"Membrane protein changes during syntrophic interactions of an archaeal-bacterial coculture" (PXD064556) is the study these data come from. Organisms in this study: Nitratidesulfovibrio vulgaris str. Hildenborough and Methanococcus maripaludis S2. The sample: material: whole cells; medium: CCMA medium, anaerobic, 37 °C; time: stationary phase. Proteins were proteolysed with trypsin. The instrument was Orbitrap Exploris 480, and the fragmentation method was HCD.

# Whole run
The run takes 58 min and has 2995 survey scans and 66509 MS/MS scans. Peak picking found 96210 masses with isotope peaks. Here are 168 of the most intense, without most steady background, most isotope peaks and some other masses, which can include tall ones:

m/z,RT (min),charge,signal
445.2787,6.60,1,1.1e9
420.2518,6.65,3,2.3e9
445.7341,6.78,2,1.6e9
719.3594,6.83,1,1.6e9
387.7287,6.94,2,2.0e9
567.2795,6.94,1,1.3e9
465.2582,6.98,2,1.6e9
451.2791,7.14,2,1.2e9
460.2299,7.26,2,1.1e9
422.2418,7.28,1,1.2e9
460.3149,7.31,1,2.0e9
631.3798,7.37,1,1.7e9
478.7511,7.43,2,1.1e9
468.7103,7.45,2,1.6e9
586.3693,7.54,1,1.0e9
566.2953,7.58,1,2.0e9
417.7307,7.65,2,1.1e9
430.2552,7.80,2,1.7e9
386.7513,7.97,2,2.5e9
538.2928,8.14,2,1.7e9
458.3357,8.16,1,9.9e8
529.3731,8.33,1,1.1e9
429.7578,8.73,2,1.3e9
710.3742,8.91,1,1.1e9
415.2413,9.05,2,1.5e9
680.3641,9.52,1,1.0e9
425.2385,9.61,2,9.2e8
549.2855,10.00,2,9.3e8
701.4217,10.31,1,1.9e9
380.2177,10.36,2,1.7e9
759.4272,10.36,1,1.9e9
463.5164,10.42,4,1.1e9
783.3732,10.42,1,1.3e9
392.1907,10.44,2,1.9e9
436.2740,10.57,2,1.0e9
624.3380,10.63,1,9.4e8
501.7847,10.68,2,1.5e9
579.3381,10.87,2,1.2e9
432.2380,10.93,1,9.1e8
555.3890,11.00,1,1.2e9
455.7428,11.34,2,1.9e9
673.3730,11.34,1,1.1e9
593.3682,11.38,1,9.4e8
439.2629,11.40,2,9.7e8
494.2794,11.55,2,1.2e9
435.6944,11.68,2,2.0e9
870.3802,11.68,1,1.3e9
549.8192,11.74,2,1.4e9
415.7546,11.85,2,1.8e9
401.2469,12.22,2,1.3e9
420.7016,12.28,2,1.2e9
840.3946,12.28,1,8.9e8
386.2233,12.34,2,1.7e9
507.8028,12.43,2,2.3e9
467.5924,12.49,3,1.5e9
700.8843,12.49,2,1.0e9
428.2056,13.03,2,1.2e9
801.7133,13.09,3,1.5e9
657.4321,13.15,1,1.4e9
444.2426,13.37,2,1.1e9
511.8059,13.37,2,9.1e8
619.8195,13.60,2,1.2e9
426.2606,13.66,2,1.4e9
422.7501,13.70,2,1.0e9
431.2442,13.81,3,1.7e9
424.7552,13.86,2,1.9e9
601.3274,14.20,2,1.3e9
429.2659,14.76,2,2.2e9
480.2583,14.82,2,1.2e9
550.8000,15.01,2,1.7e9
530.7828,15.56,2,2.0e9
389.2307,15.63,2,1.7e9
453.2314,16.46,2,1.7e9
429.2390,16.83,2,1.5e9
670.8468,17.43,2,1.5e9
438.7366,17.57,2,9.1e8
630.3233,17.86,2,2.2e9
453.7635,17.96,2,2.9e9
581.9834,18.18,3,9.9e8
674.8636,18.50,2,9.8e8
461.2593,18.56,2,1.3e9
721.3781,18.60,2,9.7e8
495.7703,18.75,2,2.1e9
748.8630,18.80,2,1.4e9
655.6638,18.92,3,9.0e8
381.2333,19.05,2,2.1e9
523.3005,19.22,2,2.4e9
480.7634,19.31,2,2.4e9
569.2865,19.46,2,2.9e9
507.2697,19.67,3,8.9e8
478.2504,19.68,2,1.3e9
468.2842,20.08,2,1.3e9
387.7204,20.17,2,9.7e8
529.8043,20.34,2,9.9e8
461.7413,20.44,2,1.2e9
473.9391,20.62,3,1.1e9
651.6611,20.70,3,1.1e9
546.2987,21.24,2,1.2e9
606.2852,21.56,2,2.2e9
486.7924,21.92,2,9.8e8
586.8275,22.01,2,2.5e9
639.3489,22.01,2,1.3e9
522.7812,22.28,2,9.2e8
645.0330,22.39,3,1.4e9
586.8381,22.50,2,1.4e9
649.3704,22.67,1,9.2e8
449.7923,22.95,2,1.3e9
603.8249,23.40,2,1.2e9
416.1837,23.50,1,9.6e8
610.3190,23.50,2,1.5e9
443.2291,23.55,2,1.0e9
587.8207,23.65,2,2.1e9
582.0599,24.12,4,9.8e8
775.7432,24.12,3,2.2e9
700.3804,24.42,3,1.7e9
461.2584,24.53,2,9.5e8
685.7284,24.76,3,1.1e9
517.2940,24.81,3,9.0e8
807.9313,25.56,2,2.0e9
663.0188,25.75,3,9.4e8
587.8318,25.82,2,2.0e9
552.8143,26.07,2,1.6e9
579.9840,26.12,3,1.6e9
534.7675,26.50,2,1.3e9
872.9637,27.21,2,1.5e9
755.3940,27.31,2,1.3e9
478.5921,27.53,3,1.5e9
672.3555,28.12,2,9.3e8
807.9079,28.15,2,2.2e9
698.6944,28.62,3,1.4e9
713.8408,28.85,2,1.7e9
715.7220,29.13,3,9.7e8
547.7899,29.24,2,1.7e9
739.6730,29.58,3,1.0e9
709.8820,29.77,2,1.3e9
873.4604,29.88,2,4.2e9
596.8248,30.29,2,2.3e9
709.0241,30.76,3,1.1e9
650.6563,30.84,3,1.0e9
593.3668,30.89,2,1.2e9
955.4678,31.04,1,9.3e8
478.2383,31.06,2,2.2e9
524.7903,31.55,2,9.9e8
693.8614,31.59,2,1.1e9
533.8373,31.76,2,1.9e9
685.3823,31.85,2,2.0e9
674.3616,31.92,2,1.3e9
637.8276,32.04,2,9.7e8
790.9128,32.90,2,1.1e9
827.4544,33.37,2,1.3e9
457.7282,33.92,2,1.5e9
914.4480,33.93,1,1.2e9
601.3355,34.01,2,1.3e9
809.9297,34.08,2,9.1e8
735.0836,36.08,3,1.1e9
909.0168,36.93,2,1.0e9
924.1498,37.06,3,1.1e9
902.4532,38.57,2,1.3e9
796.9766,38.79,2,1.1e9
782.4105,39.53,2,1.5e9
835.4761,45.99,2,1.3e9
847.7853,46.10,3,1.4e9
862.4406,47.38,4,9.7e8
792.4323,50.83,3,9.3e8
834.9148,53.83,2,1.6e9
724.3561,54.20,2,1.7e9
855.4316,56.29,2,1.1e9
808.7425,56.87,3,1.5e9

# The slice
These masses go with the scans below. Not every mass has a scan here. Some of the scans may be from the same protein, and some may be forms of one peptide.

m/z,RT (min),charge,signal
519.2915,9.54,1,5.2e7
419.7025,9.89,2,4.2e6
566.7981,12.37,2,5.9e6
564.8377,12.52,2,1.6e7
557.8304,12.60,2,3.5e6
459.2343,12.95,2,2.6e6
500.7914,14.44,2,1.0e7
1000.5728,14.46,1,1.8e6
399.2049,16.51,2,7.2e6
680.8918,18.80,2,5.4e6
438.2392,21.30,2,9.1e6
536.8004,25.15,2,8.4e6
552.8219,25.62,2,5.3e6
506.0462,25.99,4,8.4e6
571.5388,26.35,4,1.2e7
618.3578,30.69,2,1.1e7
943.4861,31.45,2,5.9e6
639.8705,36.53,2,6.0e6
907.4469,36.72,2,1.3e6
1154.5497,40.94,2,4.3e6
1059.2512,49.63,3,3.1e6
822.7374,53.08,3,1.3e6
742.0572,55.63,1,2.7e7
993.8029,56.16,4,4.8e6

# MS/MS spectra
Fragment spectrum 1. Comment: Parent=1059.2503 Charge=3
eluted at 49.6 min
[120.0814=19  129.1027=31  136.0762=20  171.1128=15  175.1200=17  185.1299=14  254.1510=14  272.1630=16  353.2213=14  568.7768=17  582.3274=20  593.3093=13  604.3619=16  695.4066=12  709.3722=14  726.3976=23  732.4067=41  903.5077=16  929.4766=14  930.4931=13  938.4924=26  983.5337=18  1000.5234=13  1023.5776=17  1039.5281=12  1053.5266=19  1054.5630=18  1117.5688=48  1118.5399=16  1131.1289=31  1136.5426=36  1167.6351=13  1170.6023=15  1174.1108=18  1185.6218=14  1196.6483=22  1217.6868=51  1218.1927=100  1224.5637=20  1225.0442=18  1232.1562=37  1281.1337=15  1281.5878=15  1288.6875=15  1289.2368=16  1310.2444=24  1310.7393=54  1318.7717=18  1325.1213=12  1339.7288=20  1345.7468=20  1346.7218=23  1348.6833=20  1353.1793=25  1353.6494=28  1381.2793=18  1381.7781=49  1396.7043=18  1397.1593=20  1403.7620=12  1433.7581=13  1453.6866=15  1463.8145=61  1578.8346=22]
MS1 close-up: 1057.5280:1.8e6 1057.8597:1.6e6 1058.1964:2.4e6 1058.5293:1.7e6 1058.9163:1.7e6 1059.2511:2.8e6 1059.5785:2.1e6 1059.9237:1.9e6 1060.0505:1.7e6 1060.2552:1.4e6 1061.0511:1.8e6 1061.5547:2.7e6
Fragment matches:
* 1463.81 = y13
* 732.41 = y13++
* 1232.16 = y23++
* 1131.13 = y21++
* 1196.65 = y22++
* 1578.83 = y14
* 582.33 = b6-H2O
* 1054.56 = y9
* 983.53 = y8
* 175.12 = y1
* 1023.58 = y19++
* 272.16 = b3
* 1288.69 = y24++
* 1170.60 = b12-NH3
* 254.15 = b3-H2O
* 185.13 = b2
* 353.22 = b4-H2O
* 1167.64 = y10
* 695.41 = b7-H2O
ID: LASVQTLAMSQGALLLDPAQLASHLETLQR (prob. 90%)

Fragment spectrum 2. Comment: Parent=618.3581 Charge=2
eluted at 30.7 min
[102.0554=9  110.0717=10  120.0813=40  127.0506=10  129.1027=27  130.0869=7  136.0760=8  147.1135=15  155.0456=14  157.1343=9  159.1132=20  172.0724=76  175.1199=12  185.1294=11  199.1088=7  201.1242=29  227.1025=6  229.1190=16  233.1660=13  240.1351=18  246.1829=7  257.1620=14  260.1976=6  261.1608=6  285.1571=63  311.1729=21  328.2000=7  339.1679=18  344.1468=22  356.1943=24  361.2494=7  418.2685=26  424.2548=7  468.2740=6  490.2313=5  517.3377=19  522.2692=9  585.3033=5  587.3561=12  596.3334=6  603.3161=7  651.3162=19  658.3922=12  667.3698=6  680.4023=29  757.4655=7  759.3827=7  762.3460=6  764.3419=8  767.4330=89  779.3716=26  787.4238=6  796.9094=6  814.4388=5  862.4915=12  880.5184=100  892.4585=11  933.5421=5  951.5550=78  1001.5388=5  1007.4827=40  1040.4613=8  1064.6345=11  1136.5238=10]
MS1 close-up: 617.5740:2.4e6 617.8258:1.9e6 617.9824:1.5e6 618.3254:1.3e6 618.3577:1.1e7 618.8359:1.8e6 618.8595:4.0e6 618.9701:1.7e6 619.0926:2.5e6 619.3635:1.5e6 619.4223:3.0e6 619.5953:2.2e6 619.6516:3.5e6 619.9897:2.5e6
Fragment matches:
* 880.52 = y8
* 767.43 = y7
* 951.56 = y9
* 172.07 = b2
* 285.16 = b3
* 680.40 = y6
* 201.12 = internal-LS
* 129.10 = y1-H2O
* 418.27 = y4
* 356.19 = b4
* 517.34 = y5
* 339.17 = b4-NH3
* 147.11 = y1
* 257.16 = a3
* 155.05 = b2-NH3
* 185.13 = internal-LA
* 1064.63 = y10
* 157.13 = internal-LA-CO
* 136.08 = imm. Y
* 361.25 = y3
* 130.09 = y1-NH3
* 328.20 = a4
* 260.20 = y2
* 933.54 = y9-H2O
ID: GNLALSYVGTLK (prob. 99%)

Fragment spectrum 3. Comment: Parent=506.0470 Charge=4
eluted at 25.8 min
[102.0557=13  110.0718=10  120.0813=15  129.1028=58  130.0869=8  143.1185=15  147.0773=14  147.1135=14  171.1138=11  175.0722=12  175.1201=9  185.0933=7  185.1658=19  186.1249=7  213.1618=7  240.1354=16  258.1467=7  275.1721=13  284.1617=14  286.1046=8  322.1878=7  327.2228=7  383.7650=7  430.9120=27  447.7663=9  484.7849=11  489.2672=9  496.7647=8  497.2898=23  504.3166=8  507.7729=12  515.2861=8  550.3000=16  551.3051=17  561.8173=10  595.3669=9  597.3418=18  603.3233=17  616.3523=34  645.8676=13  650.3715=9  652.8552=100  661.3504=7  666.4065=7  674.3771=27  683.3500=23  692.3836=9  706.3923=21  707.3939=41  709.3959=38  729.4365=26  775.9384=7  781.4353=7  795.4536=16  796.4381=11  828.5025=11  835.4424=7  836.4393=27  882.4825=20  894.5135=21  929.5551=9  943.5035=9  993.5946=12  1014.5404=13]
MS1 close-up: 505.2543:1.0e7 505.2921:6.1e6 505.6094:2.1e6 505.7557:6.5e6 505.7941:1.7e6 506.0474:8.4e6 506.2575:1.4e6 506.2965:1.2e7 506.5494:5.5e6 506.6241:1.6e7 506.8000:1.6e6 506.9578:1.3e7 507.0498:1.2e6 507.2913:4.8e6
Fragment matches: none made
ID: unassigned

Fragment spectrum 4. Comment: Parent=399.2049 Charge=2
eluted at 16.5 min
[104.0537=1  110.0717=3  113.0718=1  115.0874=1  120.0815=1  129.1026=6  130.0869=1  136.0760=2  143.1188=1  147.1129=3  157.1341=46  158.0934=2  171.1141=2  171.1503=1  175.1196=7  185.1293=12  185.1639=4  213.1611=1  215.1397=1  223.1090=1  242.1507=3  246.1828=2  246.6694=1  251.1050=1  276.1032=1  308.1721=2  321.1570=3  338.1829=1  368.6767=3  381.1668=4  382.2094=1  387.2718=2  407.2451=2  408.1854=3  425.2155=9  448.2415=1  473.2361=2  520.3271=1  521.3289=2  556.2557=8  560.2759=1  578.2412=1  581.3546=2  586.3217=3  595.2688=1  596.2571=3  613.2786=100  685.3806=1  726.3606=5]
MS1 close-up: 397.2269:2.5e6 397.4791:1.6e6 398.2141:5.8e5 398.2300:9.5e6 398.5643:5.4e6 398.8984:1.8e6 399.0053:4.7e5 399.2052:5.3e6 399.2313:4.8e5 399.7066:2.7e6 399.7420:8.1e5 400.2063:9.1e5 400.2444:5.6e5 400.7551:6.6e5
Fragment matches:
* 613.28 = y5
* 157.13 = a2
* 185.13 = b2
* 425.22 = y3
* 556.26 = y4
* 175.12 = y1
* 726.36 = y6
* 242.15 = b3
* 596.26 = y5-NH3
* 321.16 = y2-NH3
* 408.19 = y3-NH3
* 136.08 = imm. Y
* 158.09 = y1-NH3
* 171.11 = internal-LG
* 276.10 = internal-GMS
* 595.27 = y5-H2O
* 223.11 = internal-SY-CO
* 104.05 = imm. M
* 251.11 = internal-SY
* 338.18 = y2
* 143.12 = internal-LG-CO
ID: ALGMSYR (prob. 99%)

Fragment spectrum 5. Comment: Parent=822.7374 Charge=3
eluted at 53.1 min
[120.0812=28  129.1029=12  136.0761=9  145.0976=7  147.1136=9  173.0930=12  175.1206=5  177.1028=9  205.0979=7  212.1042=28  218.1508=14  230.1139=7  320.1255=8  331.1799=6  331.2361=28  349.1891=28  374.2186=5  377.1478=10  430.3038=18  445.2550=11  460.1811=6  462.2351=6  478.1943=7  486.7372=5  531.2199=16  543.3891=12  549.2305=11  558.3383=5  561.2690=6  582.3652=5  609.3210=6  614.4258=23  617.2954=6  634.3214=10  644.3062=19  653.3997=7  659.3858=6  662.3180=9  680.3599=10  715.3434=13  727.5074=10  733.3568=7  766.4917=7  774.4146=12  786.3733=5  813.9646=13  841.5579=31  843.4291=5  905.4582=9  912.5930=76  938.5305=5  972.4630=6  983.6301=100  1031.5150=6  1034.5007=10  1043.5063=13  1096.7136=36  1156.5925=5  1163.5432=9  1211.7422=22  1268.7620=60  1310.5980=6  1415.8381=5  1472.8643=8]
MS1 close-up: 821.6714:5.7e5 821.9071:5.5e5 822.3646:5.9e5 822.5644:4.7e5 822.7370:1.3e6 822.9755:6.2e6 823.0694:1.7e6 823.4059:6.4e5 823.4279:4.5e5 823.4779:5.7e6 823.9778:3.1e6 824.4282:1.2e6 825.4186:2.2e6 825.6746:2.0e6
Fragment matches:
* 120.08 = imm. F
* 1043.51 = b10
* 774.41 = y7
* 445.26 = y4
* 680.36 = b7
* 1034.50 = y9
* 1163.54 = y10
* 905.46 = y8
* 136.08 = imm. Y
* 659.39 = y6
* 972.46 = b9
* 609.32 = b6
* 558.34 = y5
* 486.74 = b9++
* 175.12 = y1
* 374.22 = y3
* 1156.59 = b11
* 843.43 = b8
ID: GHAMLVAYEALFEEMDTLAQAR (prob. 99%)
Probably co-isolated: ATGFGDLAANIALVLAK/2 at m/z 822.98, with y1 147.11, b2 173.09, y2 218.15, b3 230.11, y3 331.24, y4 430.30, y5 543.39, b6 549.23, y6 614.43, b7 662.32, y7 727.51, b8 733.36, y8 841.56, y9 912.59, y10 983.63, y11 1096.71, y12 1211.74, y13 1268.76, y14 1415.84, y15 1472.86

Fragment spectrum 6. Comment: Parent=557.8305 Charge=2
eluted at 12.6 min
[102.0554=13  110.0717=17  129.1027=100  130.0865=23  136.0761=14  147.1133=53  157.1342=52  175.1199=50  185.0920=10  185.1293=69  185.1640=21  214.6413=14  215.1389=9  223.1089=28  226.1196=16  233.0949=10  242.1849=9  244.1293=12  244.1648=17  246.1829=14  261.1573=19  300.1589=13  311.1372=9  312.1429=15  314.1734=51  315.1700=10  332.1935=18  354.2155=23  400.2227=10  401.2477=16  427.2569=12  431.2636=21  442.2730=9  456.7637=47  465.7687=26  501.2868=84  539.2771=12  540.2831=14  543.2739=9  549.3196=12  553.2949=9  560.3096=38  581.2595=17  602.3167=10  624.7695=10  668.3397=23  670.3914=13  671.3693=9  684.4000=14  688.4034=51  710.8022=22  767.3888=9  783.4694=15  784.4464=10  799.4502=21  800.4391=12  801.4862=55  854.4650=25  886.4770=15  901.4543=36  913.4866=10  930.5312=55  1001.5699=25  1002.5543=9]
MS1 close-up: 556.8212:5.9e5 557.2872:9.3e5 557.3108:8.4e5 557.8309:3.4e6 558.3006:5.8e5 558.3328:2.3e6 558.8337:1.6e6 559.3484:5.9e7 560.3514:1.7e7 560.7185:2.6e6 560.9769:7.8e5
Fragment matches:
* 129.10 = y1-H2O
* 501.29 = y9++
* 185.13 = b2
* 930.53 = y8
* 801.49 = y7
* 147.11 = y1
* 157.13 = a2
* 688.40 = y6
* 314.17 = b3
* 456.76 = y8-H2O++
* 560.31 = y5
* 465.77 = y8++
* 1001.57 = y9
* 130.09 = y1-NH3
* 431.26 = y4
* 261.16 = y2
* 332.19 = y3
* 401.25 = y7++
* 783.47 = b7
* 684.40 = b6
* 102.06 = imm. E
* 300.16 = internal-EVA
* 670.39 = y6-H2O
* 427.26 = b4
* 549.32 = parent-NH3++
* 244.13 = y2-NH3
* 315.17 = y3-NH3
* 671.37 = y6-NH3
ID: LAELKEVANK (prob. 99%)

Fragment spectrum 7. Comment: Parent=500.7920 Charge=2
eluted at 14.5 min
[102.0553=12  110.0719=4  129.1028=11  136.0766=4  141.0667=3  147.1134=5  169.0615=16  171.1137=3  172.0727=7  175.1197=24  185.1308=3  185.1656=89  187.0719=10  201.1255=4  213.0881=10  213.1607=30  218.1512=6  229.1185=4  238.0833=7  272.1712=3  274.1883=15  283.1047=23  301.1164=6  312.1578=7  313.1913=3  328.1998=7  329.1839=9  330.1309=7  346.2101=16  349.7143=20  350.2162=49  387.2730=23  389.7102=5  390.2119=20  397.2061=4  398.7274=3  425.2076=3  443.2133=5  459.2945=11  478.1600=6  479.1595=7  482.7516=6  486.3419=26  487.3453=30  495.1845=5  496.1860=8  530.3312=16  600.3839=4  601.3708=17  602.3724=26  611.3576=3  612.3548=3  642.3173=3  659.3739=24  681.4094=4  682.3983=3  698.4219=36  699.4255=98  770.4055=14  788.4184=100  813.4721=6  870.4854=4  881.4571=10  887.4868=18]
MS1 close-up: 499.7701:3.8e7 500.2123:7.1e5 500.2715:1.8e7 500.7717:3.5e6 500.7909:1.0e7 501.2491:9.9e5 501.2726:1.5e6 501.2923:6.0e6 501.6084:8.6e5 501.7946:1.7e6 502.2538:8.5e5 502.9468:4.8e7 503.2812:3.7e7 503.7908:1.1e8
Fragment matches:
* 788.42 = y7
* 185.17 = a2
* 213.16 = b2
* 659.37 = y6
* 887.49 = y8
* 346.21 = y3
* 530.33 = y5
* 770.41 = y7-H2O
* 102.06 = imm. E
* 459.29 = y4
* 129.10 = y1-H2O
* 329.18 = y3-NH3
* 328.20 = y3-H2O
* 330.13 = internal-EEA
* 218.15 = y2
* 443.21 = internal-EEAI
* 147.11 = y1
* 201.13 = y2-NH3
ID: LVEEAIQAK (prob. 99%)
Probably co-isolated: EGNPDVIVR/2 at m/z 499.77, with y1 175.12, b2 187.07, y2 274.19, b3 301.12, y3 387.27, y4 486.34, y5 601.37, y6 698.42

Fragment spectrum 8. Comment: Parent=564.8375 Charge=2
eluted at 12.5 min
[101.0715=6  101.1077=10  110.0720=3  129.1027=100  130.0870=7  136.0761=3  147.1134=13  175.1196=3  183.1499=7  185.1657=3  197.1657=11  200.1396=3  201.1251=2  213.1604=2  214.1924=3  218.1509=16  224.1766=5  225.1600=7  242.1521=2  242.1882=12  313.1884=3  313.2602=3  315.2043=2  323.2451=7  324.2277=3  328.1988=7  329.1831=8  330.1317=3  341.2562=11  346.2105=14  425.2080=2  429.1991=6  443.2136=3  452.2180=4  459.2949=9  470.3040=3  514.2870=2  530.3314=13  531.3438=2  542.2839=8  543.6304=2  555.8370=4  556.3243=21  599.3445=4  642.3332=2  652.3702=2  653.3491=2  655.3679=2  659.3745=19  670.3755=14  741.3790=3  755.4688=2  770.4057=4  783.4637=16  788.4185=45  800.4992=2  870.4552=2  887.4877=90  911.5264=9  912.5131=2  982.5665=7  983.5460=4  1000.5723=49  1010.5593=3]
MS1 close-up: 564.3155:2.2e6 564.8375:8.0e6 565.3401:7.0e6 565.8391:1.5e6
Against scan 7, this peptide measures about 128.09 Da heavier. Recurring here: that scan's y1, y2, y3, y4, y5, y6, y7 and y8. Moved by the same mass: scan 7's b2 to 341.26 (b3 here).
Fragment matches:
* 129.10 = y1-H2O
* 887.49 = y8
* 1000.57 = y9
* 788.42 = y7
* 556.32 = parent-NH3++
* 659.37 = y6
* 218.15 = y2
* 783.46 = b7
* 346.21 = y3
* 670.38 = b6
* 147.11 = y1
* 530.33 = y5
* 242.19 = b2
* 341.26 = b3
* 101.11 = a1
* 911.53 = b8
* 459.29 = y4
* 329.18 = y3-NH3
* 328.20 = y3-H2O
* 982.57 = b9
* 323.25 = b3-H2O
* 130.09 = y1-NH3
* 225.16 = b2-NH3
* 429.20 = internal-VEEA
* 101.07 = imm. Q
* 224.18 = b2-H2O
* 770.41 = y7-H2O
* 599.34 = b5
* 555.84 = parent-H2O++
* 983.55 = y9-NH3
* 443.21 = internal-EEAI
* 330.13 = internal-EEA
* 313.26 = a3
* 214.19 = a2
* 185.17 = internal-LV-CO
* 200.14 = y2-H2O
* 313.19 = internal-AIQ
* 470.30 = b4
* 324.23 = b3-NH3
* 870.46 = y8-NH3
* 755.47 = a7
* 242.15 = internal-IQ
* 653.35 = b6-NH3
* 213.16 = internal-LV
* 201.13 = y2-NH3
* 652.37 = b6-H2O
ID: KLVEEAIQAK (prob. 99%)

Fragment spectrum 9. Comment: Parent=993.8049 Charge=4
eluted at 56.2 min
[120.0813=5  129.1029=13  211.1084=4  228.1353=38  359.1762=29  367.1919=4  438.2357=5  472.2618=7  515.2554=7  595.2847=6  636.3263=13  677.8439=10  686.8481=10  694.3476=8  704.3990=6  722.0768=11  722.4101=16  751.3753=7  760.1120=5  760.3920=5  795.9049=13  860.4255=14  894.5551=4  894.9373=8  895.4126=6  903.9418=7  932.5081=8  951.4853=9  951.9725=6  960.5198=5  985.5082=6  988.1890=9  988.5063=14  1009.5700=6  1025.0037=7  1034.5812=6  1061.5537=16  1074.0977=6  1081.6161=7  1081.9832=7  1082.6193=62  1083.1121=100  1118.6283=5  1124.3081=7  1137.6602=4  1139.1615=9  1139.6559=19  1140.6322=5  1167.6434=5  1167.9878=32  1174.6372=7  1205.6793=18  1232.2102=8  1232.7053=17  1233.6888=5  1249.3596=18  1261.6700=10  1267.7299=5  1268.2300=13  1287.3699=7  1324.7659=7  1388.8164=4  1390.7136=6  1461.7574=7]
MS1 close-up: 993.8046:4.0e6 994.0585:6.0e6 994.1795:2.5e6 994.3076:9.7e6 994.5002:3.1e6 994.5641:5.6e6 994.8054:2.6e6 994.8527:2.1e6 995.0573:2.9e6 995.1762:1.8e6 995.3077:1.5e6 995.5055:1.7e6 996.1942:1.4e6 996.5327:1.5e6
Fragment matches: none made
ID: unidentified
A peptide near this m/z would explain some peaks: RPEPDVPHTLETFAESIEDLTDSIIR/3 at m/z 994.17, with b5 595.28, b6 694.35, y8 932.51, y9 1061.55, y10 1174.64, y11 1261.67, y12 1390.71

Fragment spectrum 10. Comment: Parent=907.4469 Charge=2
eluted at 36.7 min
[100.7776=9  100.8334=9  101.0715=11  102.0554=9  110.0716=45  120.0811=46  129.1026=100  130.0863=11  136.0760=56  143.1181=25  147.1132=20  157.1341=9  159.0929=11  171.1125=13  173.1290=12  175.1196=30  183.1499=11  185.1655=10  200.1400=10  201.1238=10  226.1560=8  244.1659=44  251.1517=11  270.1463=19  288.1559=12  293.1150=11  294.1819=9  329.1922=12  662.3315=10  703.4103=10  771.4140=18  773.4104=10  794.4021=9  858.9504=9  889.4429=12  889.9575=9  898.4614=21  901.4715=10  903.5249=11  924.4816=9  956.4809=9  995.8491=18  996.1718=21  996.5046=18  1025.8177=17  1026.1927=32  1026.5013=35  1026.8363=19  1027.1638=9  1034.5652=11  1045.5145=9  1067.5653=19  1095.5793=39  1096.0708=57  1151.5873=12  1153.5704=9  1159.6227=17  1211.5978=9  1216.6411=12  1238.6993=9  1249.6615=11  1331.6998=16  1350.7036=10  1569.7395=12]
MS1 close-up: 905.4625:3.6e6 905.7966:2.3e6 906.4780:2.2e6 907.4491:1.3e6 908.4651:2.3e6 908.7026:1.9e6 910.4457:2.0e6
Fragment matches:
* 129.10 = y1-H2O
* 136.08 = imm. Y
* 120.08 = imm. F
* 244.17 = y2
* 147.11 = y1
* 1151.59 = y10
* 1569.74 = b14
* 130.09 = y1-NH3
* 101.07 = imm. Q
* 901.47 = y8
* 662.33 = b12++
* 1153.57 = b10
* 102.06 = imm. E
* 226.16 = y2-H2O
ID: KDFEAASYLQGLMDPK with an M+1 precursor (prob. 70%)

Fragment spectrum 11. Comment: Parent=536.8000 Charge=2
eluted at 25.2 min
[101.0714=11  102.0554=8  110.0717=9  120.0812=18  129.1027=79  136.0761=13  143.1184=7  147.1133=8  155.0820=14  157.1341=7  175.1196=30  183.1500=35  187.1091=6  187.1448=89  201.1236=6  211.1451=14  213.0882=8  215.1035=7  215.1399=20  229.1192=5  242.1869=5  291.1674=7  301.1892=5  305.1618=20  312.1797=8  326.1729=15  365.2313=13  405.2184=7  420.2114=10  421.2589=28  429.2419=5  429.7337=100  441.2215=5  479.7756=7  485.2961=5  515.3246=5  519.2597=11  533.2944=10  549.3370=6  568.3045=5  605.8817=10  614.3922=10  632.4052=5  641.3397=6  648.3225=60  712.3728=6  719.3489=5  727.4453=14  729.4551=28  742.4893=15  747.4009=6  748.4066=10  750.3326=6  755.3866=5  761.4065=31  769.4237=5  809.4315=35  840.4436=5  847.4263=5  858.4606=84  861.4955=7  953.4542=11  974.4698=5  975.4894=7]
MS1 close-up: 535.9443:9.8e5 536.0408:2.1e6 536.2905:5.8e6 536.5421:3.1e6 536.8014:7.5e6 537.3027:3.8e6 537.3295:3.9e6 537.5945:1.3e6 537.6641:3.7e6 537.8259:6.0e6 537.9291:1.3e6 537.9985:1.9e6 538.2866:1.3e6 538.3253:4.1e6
Fragment matches:
* 429.73 = y8++
* 187.14 = a2
* 858.46 = y8
* 129.10 = y1-H2O
* 648.32 = y6
* 183.15 = internal-LP-CO
* 761.41 = y7
* 215.14 = b2
* 326.17 = internal-PID
* 211.15 = internal-LP
* 533.29 = y5
* 420.21 = y4
* 102.06 = imm. E
* 147.11 = y1
* 291.17 = y3
* 201.12 = internal-ID-CO
* 840.44 = y8-H2O
* 229.12 = internal-ID
ID: TLPIDIEGSK (prob. 99%)
Probably co-isolated: VDEKDYIEVLKPASIEHR/4 at m/z 536.04, with y1 175.12, b2 215.10, y2 312.18, y3 441.22, y5 641.34, y6 712.37, b6 750.33, y7 809.43

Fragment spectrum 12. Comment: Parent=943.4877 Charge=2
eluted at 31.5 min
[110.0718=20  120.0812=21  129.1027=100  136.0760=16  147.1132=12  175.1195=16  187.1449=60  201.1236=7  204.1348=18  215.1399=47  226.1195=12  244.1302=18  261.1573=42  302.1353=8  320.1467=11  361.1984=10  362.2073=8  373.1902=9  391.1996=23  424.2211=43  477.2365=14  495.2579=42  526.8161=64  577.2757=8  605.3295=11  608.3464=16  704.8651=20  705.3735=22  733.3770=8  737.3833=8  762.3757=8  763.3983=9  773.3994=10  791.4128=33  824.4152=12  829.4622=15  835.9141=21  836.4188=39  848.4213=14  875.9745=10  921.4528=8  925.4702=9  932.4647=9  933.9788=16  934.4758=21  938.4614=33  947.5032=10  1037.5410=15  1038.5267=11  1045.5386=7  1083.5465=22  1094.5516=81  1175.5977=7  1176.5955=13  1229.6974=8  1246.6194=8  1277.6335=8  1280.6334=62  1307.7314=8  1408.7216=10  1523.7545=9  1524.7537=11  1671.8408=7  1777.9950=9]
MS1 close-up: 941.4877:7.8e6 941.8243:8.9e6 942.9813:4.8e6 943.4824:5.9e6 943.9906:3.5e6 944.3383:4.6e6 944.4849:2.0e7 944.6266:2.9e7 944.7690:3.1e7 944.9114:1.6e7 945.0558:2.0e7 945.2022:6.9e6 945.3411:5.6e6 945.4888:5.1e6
Fragment matches:
* 129.10 = y1-H2O
* 1094.55 = y11
* 1280.63 = y12
* 187.14 = a2
* 215.14 = b2
* 424.22 = y4
* 495.26 = y5
* 261.16 = y3
* 836.42 = y15++ isotope
* 938.46 = y9
* 791.41 = b6
* 391.20 = internal-FDK
* 120.08 = imm. F
* 835.91 = y15++
* 934.48 = parent-NH3++
* 704.87 = y13++
* 244.13 = y3-NH3
* 204.13 = y2
* 933.98 = parent-H2O++
* 608.35 = y6
* 136.08 = imm. Y
* 1037.54 = y10
* 477.24 = b4
* 147.11 = y1
* 824.42 = y8
* 605.33 = b5
* 1524.75 = y14 isotope
* 947.50 = b8
* 773.40 = b6-H2O
* 1408.72 = y13
* 1523.75 = y14
* 737.38 = y7
* 1277.63 = b11
* 362.21 = b3
* 577.28 = internal-FDKW
* 762.38 = y14++
ID: TIFDKWGVNSEIAYGGK with an M+1 precursor (prob. 99%)

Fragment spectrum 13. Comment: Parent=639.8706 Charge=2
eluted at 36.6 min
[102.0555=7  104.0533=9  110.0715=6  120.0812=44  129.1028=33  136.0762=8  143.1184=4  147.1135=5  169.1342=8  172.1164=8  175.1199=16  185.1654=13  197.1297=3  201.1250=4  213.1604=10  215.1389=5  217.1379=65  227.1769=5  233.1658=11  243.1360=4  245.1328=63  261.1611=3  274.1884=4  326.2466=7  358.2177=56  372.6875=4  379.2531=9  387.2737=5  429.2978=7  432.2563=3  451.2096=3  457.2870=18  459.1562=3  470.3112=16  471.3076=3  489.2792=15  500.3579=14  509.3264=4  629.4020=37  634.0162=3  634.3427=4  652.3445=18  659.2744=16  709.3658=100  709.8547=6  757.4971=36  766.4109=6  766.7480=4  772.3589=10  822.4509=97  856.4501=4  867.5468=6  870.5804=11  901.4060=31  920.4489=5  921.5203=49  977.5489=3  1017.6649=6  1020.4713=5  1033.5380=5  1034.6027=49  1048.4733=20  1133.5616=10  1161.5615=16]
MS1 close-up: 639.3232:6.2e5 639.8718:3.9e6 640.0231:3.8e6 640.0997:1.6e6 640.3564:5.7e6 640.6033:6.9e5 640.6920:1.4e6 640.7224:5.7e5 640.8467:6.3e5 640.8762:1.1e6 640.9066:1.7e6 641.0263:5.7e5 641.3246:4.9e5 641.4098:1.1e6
Fragment matches:
* 709.37 = y7
* 822.45 = y8
* 217.14 = a2
* 245.13 = b2
* 358.22 = b3
* 921.52 = y9
* 1034.60 = y10
* 457.29 = b4
* 652.34 = y6
* 175.12 = y1
* 489.28 = y5
* 185.17 = internal-LV-CO
* 213.16 = internal-LV
* 104.05 = imm. M
* 136.08 = imm. Y
* 326.25 = internal-ILV
* 227.18 = internal-IL
* 201.13 = internal-SL
* 432.26 = y4
ID: MILVIGYGSLGR (prob. 99%)
Probably co-isolated: GENRSDIEFLKELIVR/3 at m/z 640.02, with y2 274.19, y3 387.27, y4 500.36, y5 629.40, b6 659.27, y6 757.50, b7 772.36, y7 870.58, b8 901.41, b9 1048.47, b10 1161.56

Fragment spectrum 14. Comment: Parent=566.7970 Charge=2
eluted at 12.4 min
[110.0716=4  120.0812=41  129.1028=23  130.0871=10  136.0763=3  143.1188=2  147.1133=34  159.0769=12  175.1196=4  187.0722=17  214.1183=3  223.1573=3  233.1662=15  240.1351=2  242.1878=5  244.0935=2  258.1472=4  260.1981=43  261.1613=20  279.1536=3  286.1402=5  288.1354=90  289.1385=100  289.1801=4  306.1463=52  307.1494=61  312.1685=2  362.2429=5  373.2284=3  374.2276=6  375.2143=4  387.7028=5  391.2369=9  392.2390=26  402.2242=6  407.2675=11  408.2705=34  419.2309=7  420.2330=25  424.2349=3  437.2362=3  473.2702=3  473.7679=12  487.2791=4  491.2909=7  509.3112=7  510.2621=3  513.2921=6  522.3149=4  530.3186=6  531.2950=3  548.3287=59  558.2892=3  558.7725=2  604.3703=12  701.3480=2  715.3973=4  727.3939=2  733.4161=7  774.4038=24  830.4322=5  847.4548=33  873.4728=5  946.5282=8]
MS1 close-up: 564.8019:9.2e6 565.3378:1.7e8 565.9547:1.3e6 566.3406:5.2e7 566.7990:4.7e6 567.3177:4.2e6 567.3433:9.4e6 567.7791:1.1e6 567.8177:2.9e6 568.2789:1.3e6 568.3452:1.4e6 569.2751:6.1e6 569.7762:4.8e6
Fragment matches:
* 147.11 = y1
* 847.45 = y7
* 129.10 = y1-H2O
* 187.07 = b2
* 473.77 = y8++
* 159.08 = a2
* 604.37 = y5
* 130.09 = y1-NH3
* 946.53 = y8
* 733.42 = y6
* 491.29 = y4
* 830.43 = y7-NH3
* 362.24 = y3
* 286.14 = b3
* 715.40 = y6-H2O
* 258.15 = a3
* 424.23 = y7++
* 558.29 = parent-NH3++
* 473.27 = y4-H2O
ID: DAVNEIEKSK (prob. 99%)

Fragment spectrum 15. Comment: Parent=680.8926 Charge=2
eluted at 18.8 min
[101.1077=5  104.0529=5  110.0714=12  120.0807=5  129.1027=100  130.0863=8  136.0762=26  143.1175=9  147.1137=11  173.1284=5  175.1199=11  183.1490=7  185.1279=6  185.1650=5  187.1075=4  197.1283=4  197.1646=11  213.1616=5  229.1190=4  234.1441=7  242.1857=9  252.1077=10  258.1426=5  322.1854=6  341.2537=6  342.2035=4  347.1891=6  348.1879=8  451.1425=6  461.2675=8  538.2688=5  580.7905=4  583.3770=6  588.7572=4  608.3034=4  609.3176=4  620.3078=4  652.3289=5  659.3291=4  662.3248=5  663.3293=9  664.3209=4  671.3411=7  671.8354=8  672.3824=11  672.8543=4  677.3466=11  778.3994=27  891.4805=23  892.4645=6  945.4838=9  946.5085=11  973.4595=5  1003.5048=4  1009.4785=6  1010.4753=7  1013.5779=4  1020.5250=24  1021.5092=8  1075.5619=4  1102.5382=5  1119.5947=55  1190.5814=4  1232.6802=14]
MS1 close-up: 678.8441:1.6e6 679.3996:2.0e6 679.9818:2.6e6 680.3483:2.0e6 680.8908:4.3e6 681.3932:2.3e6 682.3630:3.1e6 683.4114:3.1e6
Fragment matches:
* 129.10 = y1-H2O
* 1119.59 = y10
* 778.40 = y7
* 1020.53 = y9
* 891.48 = y8
* 1232.68 = y11
* 677.35 = y6
* 672.38 = parent-NH3++
* 147.11 = y1
* 242.19 = b2
* 461.27 = y4
* 348.19 = y3
* 130.09 = y1-NH3
* 234.14 = y2
* 583.38 = b5
* 341.25 = b3
* 101.11 = a1
* 659.33 = y6-H2O
* 342.20 = internal-IVE
* 1013.58 = b9
* 1003.50 = y9-NH3
ID: KIVEITSELNSK (prob. 99%)

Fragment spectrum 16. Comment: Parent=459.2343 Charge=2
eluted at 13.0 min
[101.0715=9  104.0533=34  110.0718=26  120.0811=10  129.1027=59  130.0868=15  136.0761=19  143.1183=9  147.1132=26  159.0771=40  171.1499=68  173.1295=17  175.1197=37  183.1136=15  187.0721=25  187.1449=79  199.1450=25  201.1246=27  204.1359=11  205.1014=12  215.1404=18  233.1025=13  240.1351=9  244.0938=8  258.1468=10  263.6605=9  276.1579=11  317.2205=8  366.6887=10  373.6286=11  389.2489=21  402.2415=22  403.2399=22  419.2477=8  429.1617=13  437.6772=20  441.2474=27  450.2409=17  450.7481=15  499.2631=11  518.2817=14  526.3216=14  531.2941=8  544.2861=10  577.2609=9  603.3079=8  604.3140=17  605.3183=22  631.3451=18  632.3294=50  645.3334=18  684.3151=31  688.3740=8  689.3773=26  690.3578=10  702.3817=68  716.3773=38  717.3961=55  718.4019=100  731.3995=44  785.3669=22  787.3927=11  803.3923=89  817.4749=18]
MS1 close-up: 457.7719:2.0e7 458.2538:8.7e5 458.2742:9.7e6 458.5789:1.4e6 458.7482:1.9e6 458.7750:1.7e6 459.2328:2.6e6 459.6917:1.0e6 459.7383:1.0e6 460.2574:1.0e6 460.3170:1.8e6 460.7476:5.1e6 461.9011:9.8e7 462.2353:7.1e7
Against scan 14, the neutral mass is about 215.13 Da lighter. Recurring here: that scan's b2 and y1. Moved by the same mass: scan 14's y4 to 276.16 (y2 here), y5 to 389.25 (y3 here), y6 to 518.28 (y4 here), y7 to 632.33 (y5 here), y8 to 731.40 (y6 here).
Fragment matches:
* 129.10 = y1-H2O
* 632.33 = y5
* 731.40 = y6
* 159.08 = a2
* 147.11 = y1
* 187.07 = b2
* 389.25 = y3
* 130.09 = y1-NH3
* 518.28 = y4
* 276.16 = y2
* 258.15 = a3
ID: DAVNEIEK (prob. 99%)

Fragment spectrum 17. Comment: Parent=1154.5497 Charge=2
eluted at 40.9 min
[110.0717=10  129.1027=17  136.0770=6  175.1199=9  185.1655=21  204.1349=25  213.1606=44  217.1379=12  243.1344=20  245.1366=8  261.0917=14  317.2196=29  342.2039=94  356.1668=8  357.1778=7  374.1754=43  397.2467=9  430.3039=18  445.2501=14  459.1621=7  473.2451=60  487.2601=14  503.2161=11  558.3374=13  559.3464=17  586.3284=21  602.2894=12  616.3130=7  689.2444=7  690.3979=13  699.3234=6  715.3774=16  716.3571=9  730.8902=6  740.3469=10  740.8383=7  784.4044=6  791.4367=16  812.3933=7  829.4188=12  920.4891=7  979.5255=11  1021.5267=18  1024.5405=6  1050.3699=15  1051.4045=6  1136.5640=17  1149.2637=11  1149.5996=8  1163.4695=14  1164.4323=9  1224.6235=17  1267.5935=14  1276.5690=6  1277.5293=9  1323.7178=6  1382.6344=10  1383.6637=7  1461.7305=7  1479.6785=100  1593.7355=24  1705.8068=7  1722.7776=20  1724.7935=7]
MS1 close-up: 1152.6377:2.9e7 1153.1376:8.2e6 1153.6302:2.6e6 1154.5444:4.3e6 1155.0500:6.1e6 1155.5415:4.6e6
Fragment matches:
* 1479.68 = y13
* 342.20 = b3
* 473.25 = b4
* 213.16 = b2
* 374.18 = internal-LEM
* 317.22 = y3
* 204.13 = y2
* 1593.74 = y14
* 586.33 = b5
* 185.17 = a2
* 243.13 = internal-LE
* 1722.78 = y15
* 1021.53 = y9
* 430.30 = y4
* 1136.56 = y10
* 129.10 = y1-H2O
* 559.35 = y5
* 791.44 = y7
* 715.38 = b6
* 487.26 = internal-LEMI
* 261.09 = internal-EM
* 445.25 = a4
* 1267.59 = y11
* 558.34 = a5
* 690.40 = y6
* 829.42 = b7
* 503.22 = internal-EMIE
* 740.35 = y13++
* 1382.63 = y12
* 356.17 = internal-LEM-H2O
* 357.18 = internal-IEN
* 812.39 = b7-NH3
* 689.24 = internal-PDMDTE
* 920.49 = y8
ID: VLEMIENPDMDTETMEILGK (prob. 99%)

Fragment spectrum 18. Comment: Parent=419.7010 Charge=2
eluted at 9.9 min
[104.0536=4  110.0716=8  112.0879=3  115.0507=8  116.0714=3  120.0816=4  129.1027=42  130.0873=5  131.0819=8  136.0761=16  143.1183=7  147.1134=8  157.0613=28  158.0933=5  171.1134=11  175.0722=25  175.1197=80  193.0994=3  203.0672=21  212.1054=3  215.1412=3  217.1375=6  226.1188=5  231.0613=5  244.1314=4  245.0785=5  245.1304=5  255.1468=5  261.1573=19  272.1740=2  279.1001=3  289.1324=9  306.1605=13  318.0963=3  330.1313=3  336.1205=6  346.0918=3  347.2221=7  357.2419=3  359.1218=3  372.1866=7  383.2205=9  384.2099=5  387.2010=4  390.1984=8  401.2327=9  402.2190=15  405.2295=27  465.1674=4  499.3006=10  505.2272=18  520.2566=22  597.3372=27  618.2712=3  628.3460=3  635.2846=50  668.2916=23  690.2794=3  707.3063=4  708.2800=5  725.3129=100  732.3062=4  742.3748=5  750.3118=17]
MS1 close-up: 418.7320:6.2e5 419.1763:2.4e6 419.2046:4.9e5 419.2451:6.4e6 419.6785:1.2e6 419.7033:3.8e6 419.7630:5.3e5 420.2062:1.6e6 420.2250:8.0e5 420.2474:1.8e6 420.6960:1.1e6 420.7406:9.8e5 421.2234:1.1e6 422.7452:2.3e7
Fragment matches:
* 725.31 = y6
* 129.10 = y1-H2O
* 668.29 = y5
* 261.16 = y2
* 505.23 = y4
* 136.08 = imm. Y
* 171.11 = b2
* 390.20 = y3
* 147.11 = y1
* 143.12 = a2
* 372.19 = y3-H2O
* 336.12 = internal-GYD
* 130.09 = y1-NH3
* 708.28 = y6-NH3
* 244.13 = y2-NH3
* 707.31 = y6-H2O
* 359.12 = internal-DEN
ID: IGYDENK (prob. 99%)
Probably co-isolated: SDDDVMR/2 at m/z 419.18, with y1 175.12, b2 203.07, y2 306.16, b3 318.10, y3 405.23, y4 520.26, y5 635.28, y6 750.31

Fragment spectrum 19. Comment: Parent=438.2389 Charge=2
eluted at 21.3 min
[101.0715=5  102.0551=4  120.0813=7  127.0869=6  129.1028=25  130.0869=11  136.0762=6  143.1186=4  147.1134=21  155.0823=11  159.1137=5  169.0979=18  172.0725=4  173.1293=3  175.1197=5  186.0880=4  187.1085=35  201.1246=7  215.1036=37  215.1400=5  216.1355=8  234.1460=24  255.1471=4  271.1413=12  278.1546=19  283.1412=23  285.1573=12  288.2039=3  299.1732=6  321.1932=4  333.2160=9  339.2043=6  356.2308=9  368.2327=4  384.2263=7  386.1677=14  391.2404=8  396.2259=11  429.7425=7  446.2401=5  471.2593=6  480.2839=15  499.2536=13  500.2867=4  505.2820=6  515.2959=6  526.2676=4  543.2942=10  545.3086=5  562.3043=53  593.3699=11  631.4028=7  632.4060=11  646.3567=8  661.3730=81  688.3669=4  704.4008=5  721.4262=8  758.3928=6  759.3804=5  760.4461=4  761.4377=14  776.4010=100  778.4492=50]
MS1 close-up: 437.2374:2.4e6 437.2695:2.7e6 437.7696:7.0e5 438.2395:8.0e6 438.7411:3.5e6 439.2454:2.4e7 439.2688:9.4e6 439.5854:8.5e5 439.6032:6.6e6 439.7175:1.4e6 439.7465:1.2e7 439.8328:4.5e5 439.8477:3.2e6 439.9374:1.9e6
Fragment matches:
* 776.40 = y7
* 661.37 = y6
* 562.30 = y5
* 215.10 = b2
* 187.11 = a2
* 129.10 = y1-H2O
* 147.11 = y1
* 278.15 = y2
* 386.17 = internal-DVGN
* 285.16 = internal-GNI
* 271.14 = internal-VGN
* 130.09 = y1-NH3
* 391.24 = y3
* 384.23 = internal-VGNI
* 758.39 = y7-H2O
* 505.28 = y4
* 759.38 = y7-NH3
* 172.07 = internal-GN
ID: VDVGNIMK (prob. 99%)

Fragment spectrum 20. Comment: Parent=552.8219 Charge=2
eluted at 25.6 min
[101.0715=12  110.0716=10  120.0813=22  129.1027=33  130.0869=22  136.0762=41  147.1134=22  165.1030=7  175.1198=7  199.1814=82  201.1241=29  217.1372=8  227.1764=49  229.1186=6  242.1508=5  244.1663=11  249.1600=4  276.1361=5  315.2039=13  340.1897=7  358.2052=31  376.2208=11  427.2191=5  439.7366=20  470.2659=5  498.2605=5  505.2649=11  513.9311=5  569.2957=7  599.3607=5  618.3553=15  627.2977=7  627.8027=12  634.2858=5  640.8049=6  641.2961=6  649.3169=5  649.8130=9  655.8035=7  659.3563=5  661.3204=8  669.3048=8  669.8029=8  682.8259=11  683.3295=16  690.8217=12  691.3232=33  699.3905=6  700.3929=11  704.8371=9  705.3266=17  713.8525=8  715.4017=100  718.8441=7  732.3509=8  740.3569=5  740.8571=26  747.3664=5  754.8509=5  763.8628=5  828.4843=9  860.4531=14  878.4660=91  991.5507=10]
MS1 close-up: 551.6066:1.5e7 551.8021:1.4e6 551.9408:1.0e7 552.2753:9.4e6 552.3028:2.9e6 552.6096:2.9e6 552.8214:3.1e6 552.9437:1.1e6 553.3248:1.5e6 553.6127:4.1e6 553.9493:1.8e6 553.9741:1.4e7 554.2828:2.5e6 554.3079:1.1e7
Fragment matches:
* 715.40 = y7
* 878.47 = y8
* 199.18 = a2
* 227.18 = b2
* 136.08 = imm. Y
* 129.10 = y1-H2O
* 358.21 = y7++
* 201.12 = y2-NH3
* 147.11 = y1
* 130.09 = y1-NH3
* 439.74 = y8++
* 860.45 = y8-H2O
* 505.26 = y5
* 376.22 = y4
* 991.55 = y9
* 569.30 = internal-PLESAA
* 340.19 = internal-PLE
* 427.22 = internal-PLES
* 498.26 = internal-PLESA
ID: IIYPLESAAK (prob. 99%)

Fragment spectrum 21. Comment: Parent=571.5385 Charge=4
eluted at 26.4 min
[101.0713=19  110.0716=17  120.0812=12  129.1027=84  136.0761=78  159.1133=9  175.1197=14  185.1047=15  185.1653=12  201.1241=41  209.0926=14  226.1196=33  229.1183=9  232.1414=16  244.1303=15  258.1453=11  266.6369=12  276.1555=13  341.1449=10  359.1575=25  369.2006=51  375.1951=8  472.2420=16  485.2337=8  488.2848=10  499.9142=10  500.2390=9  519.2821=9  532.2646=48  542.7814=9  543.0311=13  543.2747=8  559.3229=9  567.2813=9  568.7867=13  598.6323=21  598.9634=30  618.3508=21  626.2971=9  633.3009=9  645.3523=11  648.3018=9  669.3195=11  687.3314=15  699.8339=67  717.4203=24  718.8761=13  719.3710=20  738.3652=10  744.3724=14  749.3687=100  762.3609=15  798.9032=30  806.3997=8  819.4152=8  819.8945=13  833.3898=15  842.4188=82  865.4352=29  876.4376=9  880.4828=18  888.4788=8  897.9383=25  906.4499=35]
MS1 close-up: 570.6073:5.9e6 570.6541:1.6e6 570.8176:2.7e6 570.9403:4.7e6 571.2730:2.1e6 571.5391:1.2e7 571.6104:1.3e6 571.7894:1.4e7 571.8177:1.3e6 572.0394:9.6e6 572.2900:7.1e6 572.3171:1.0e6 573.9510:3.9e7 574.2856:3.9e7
Fragment matches: none made
ID: no peptide assigned
A peptide near this m/z would explain some peaks: DKDIQSVVFDRNGYLYHGR/4 at m/z 571.29, with y1 175.12, y2 232.14, b2 244.13, b3 359.16, y3 369.20, b4 472.24, y4 532.26, b6 687.33, y7 865.44

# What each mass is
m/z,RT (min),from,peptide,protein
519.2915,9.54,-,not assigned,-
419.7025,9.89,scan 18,IGYDENK,"Phosphoesterase, RecJ-like:TrkA-N:Phosphoesterase, DHHA1 (Q6M0I5)"
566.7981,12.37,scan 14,DAVNEIEKSK,"Phosphoesterase, RecJ-like:TrkA-N:Phosphoesterase, DHHA1 (Q6M0I5)"
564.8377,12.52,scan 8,KLVEEAIQAK,"Phosphoesterase, RecJ-like:TrkA-N:Phosphoesterase, DHHA1 (Q6M0I5)"
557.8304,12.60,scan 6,LAELKEVANK,"Phosphoesterase, RecJ-like:TrkA-N:Phosphoesterase, DHHA1 (Q6M0I5)"
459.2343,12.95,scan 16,DAVNEIEK,"Phosphoesterase, RecJ-like:TrkA-N:Phosphoesterase, DHHA1 (Q6M0I5)"
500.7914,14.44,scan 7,LVEEAIQAK,"Phosphoesterase, RecJ-like:TrkA-N:Phosphoesterase, DHHA1 (Q6M0I5)"
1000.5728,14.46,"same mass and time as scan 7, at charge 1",LVEEAIQAK,"Phosphoesterase, RecJ-like:TrkA-N:Phosphoesterase, DHHA1 (Q6M0I5)"
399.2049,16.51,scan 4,ALGMSYR,"Molybdenum-binding protein, HTH domain (Q72BS3)"
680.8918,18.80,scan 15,KIVEITSELNSK,"Phosphoesterase, RecJ-like:TrkA-N:Phosphoesterase, DHHA1 (Q6M0I5)"
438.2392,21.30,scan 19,VDVGNIMK,"Phosphoesterase, RecJ-like:TrkA-N:Phosphoesterase, DHHA1 (Q6M0I5)"
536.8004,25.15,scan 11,TLPIDIEGSK,"Phosphoesterase, RecJ-like:TrkA-N:Phosphoesterase, DHHA1 (Q6M0I5)"
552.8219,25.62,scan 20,IIYPLESAAK,"Phosphoesterase, RecJ-like:TrkA-N:Phosphoesterase, DHHA1 (Q6M0I5)"
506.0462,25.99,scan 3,not assigned,-
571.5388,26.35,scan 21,not assigned,-
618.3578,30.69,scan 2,GNLALSYVGTLK,"Phosphoesterase, RecJ-like:TrkA-N:Phosphoesterase, DHHA1 (Q6M0I5)"
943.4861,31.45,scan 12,TIFDKWGVNSEIAYGGK with an M+1 precursor,"Phosphoesterase, RecJ-like:TrkA-N:Phosphoesterase, DHHA1 (Q6M0I5)"
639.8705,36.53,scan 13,MILVIGYGSLGR,"Phosphoesterase, RecJ-like:TrkA-N:Phosphoesterase, DHHA1 (Q6M0I5)"
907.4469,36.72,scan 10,KDFEAASYLQGLMDPK with an M+1 precursor (uncertain),"Phosphoesterase, RecJ-like:TrkA-N:Phosphoesterase, DHHA1 (Q6M0I5), if the peptide is right"
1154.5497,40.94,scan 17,VLEMIENPDMDTETMEILGK,"Phosphoesterase, RecJ-like:TrkA-N:Phosphoesterase, DHHA1 (Q6M0I5)"
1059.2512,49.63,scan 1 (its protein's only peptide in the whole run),LASVQTLAMSQGALLLDPAQLASHLETLQR,histidine kinase (Q72FS4) (rests on one peptide)
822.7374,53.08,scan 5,GHAMLVAYEALFEEMDTLAQAR,"Molybdenum-binding protein, HTH domain (Q72BS3)"
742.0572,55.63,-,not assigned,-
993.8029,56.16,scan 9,not assigned,-

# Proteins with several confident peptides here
- Scans 2, 6, 7, 8, 11, 12, 13, 14, 15, 16, 17, 18, 19 and 20: 14 peptides of Phosphoesterase, RecJ-like:TrkA-N:Phosphoesterase, DHHA1 (MMP0285, Q6M0I5, Methanococcus maripaludis). These scans cover residues 1-12, 78-89, 112-131, 136-145, 190-213, 247-256, 340-359, 369-380, 422-429 and 461-470 of its 486 residues. Scan 10 may belong here too.
- Scans 4 and 5: 2 peptides of Molybdenum-binding protein, HTH domain (DVU_1561, Q72BS3, Nitratidesulfovibrio vulgaris). These scans cover residues 45-51 and 85-106 of its 123 residues.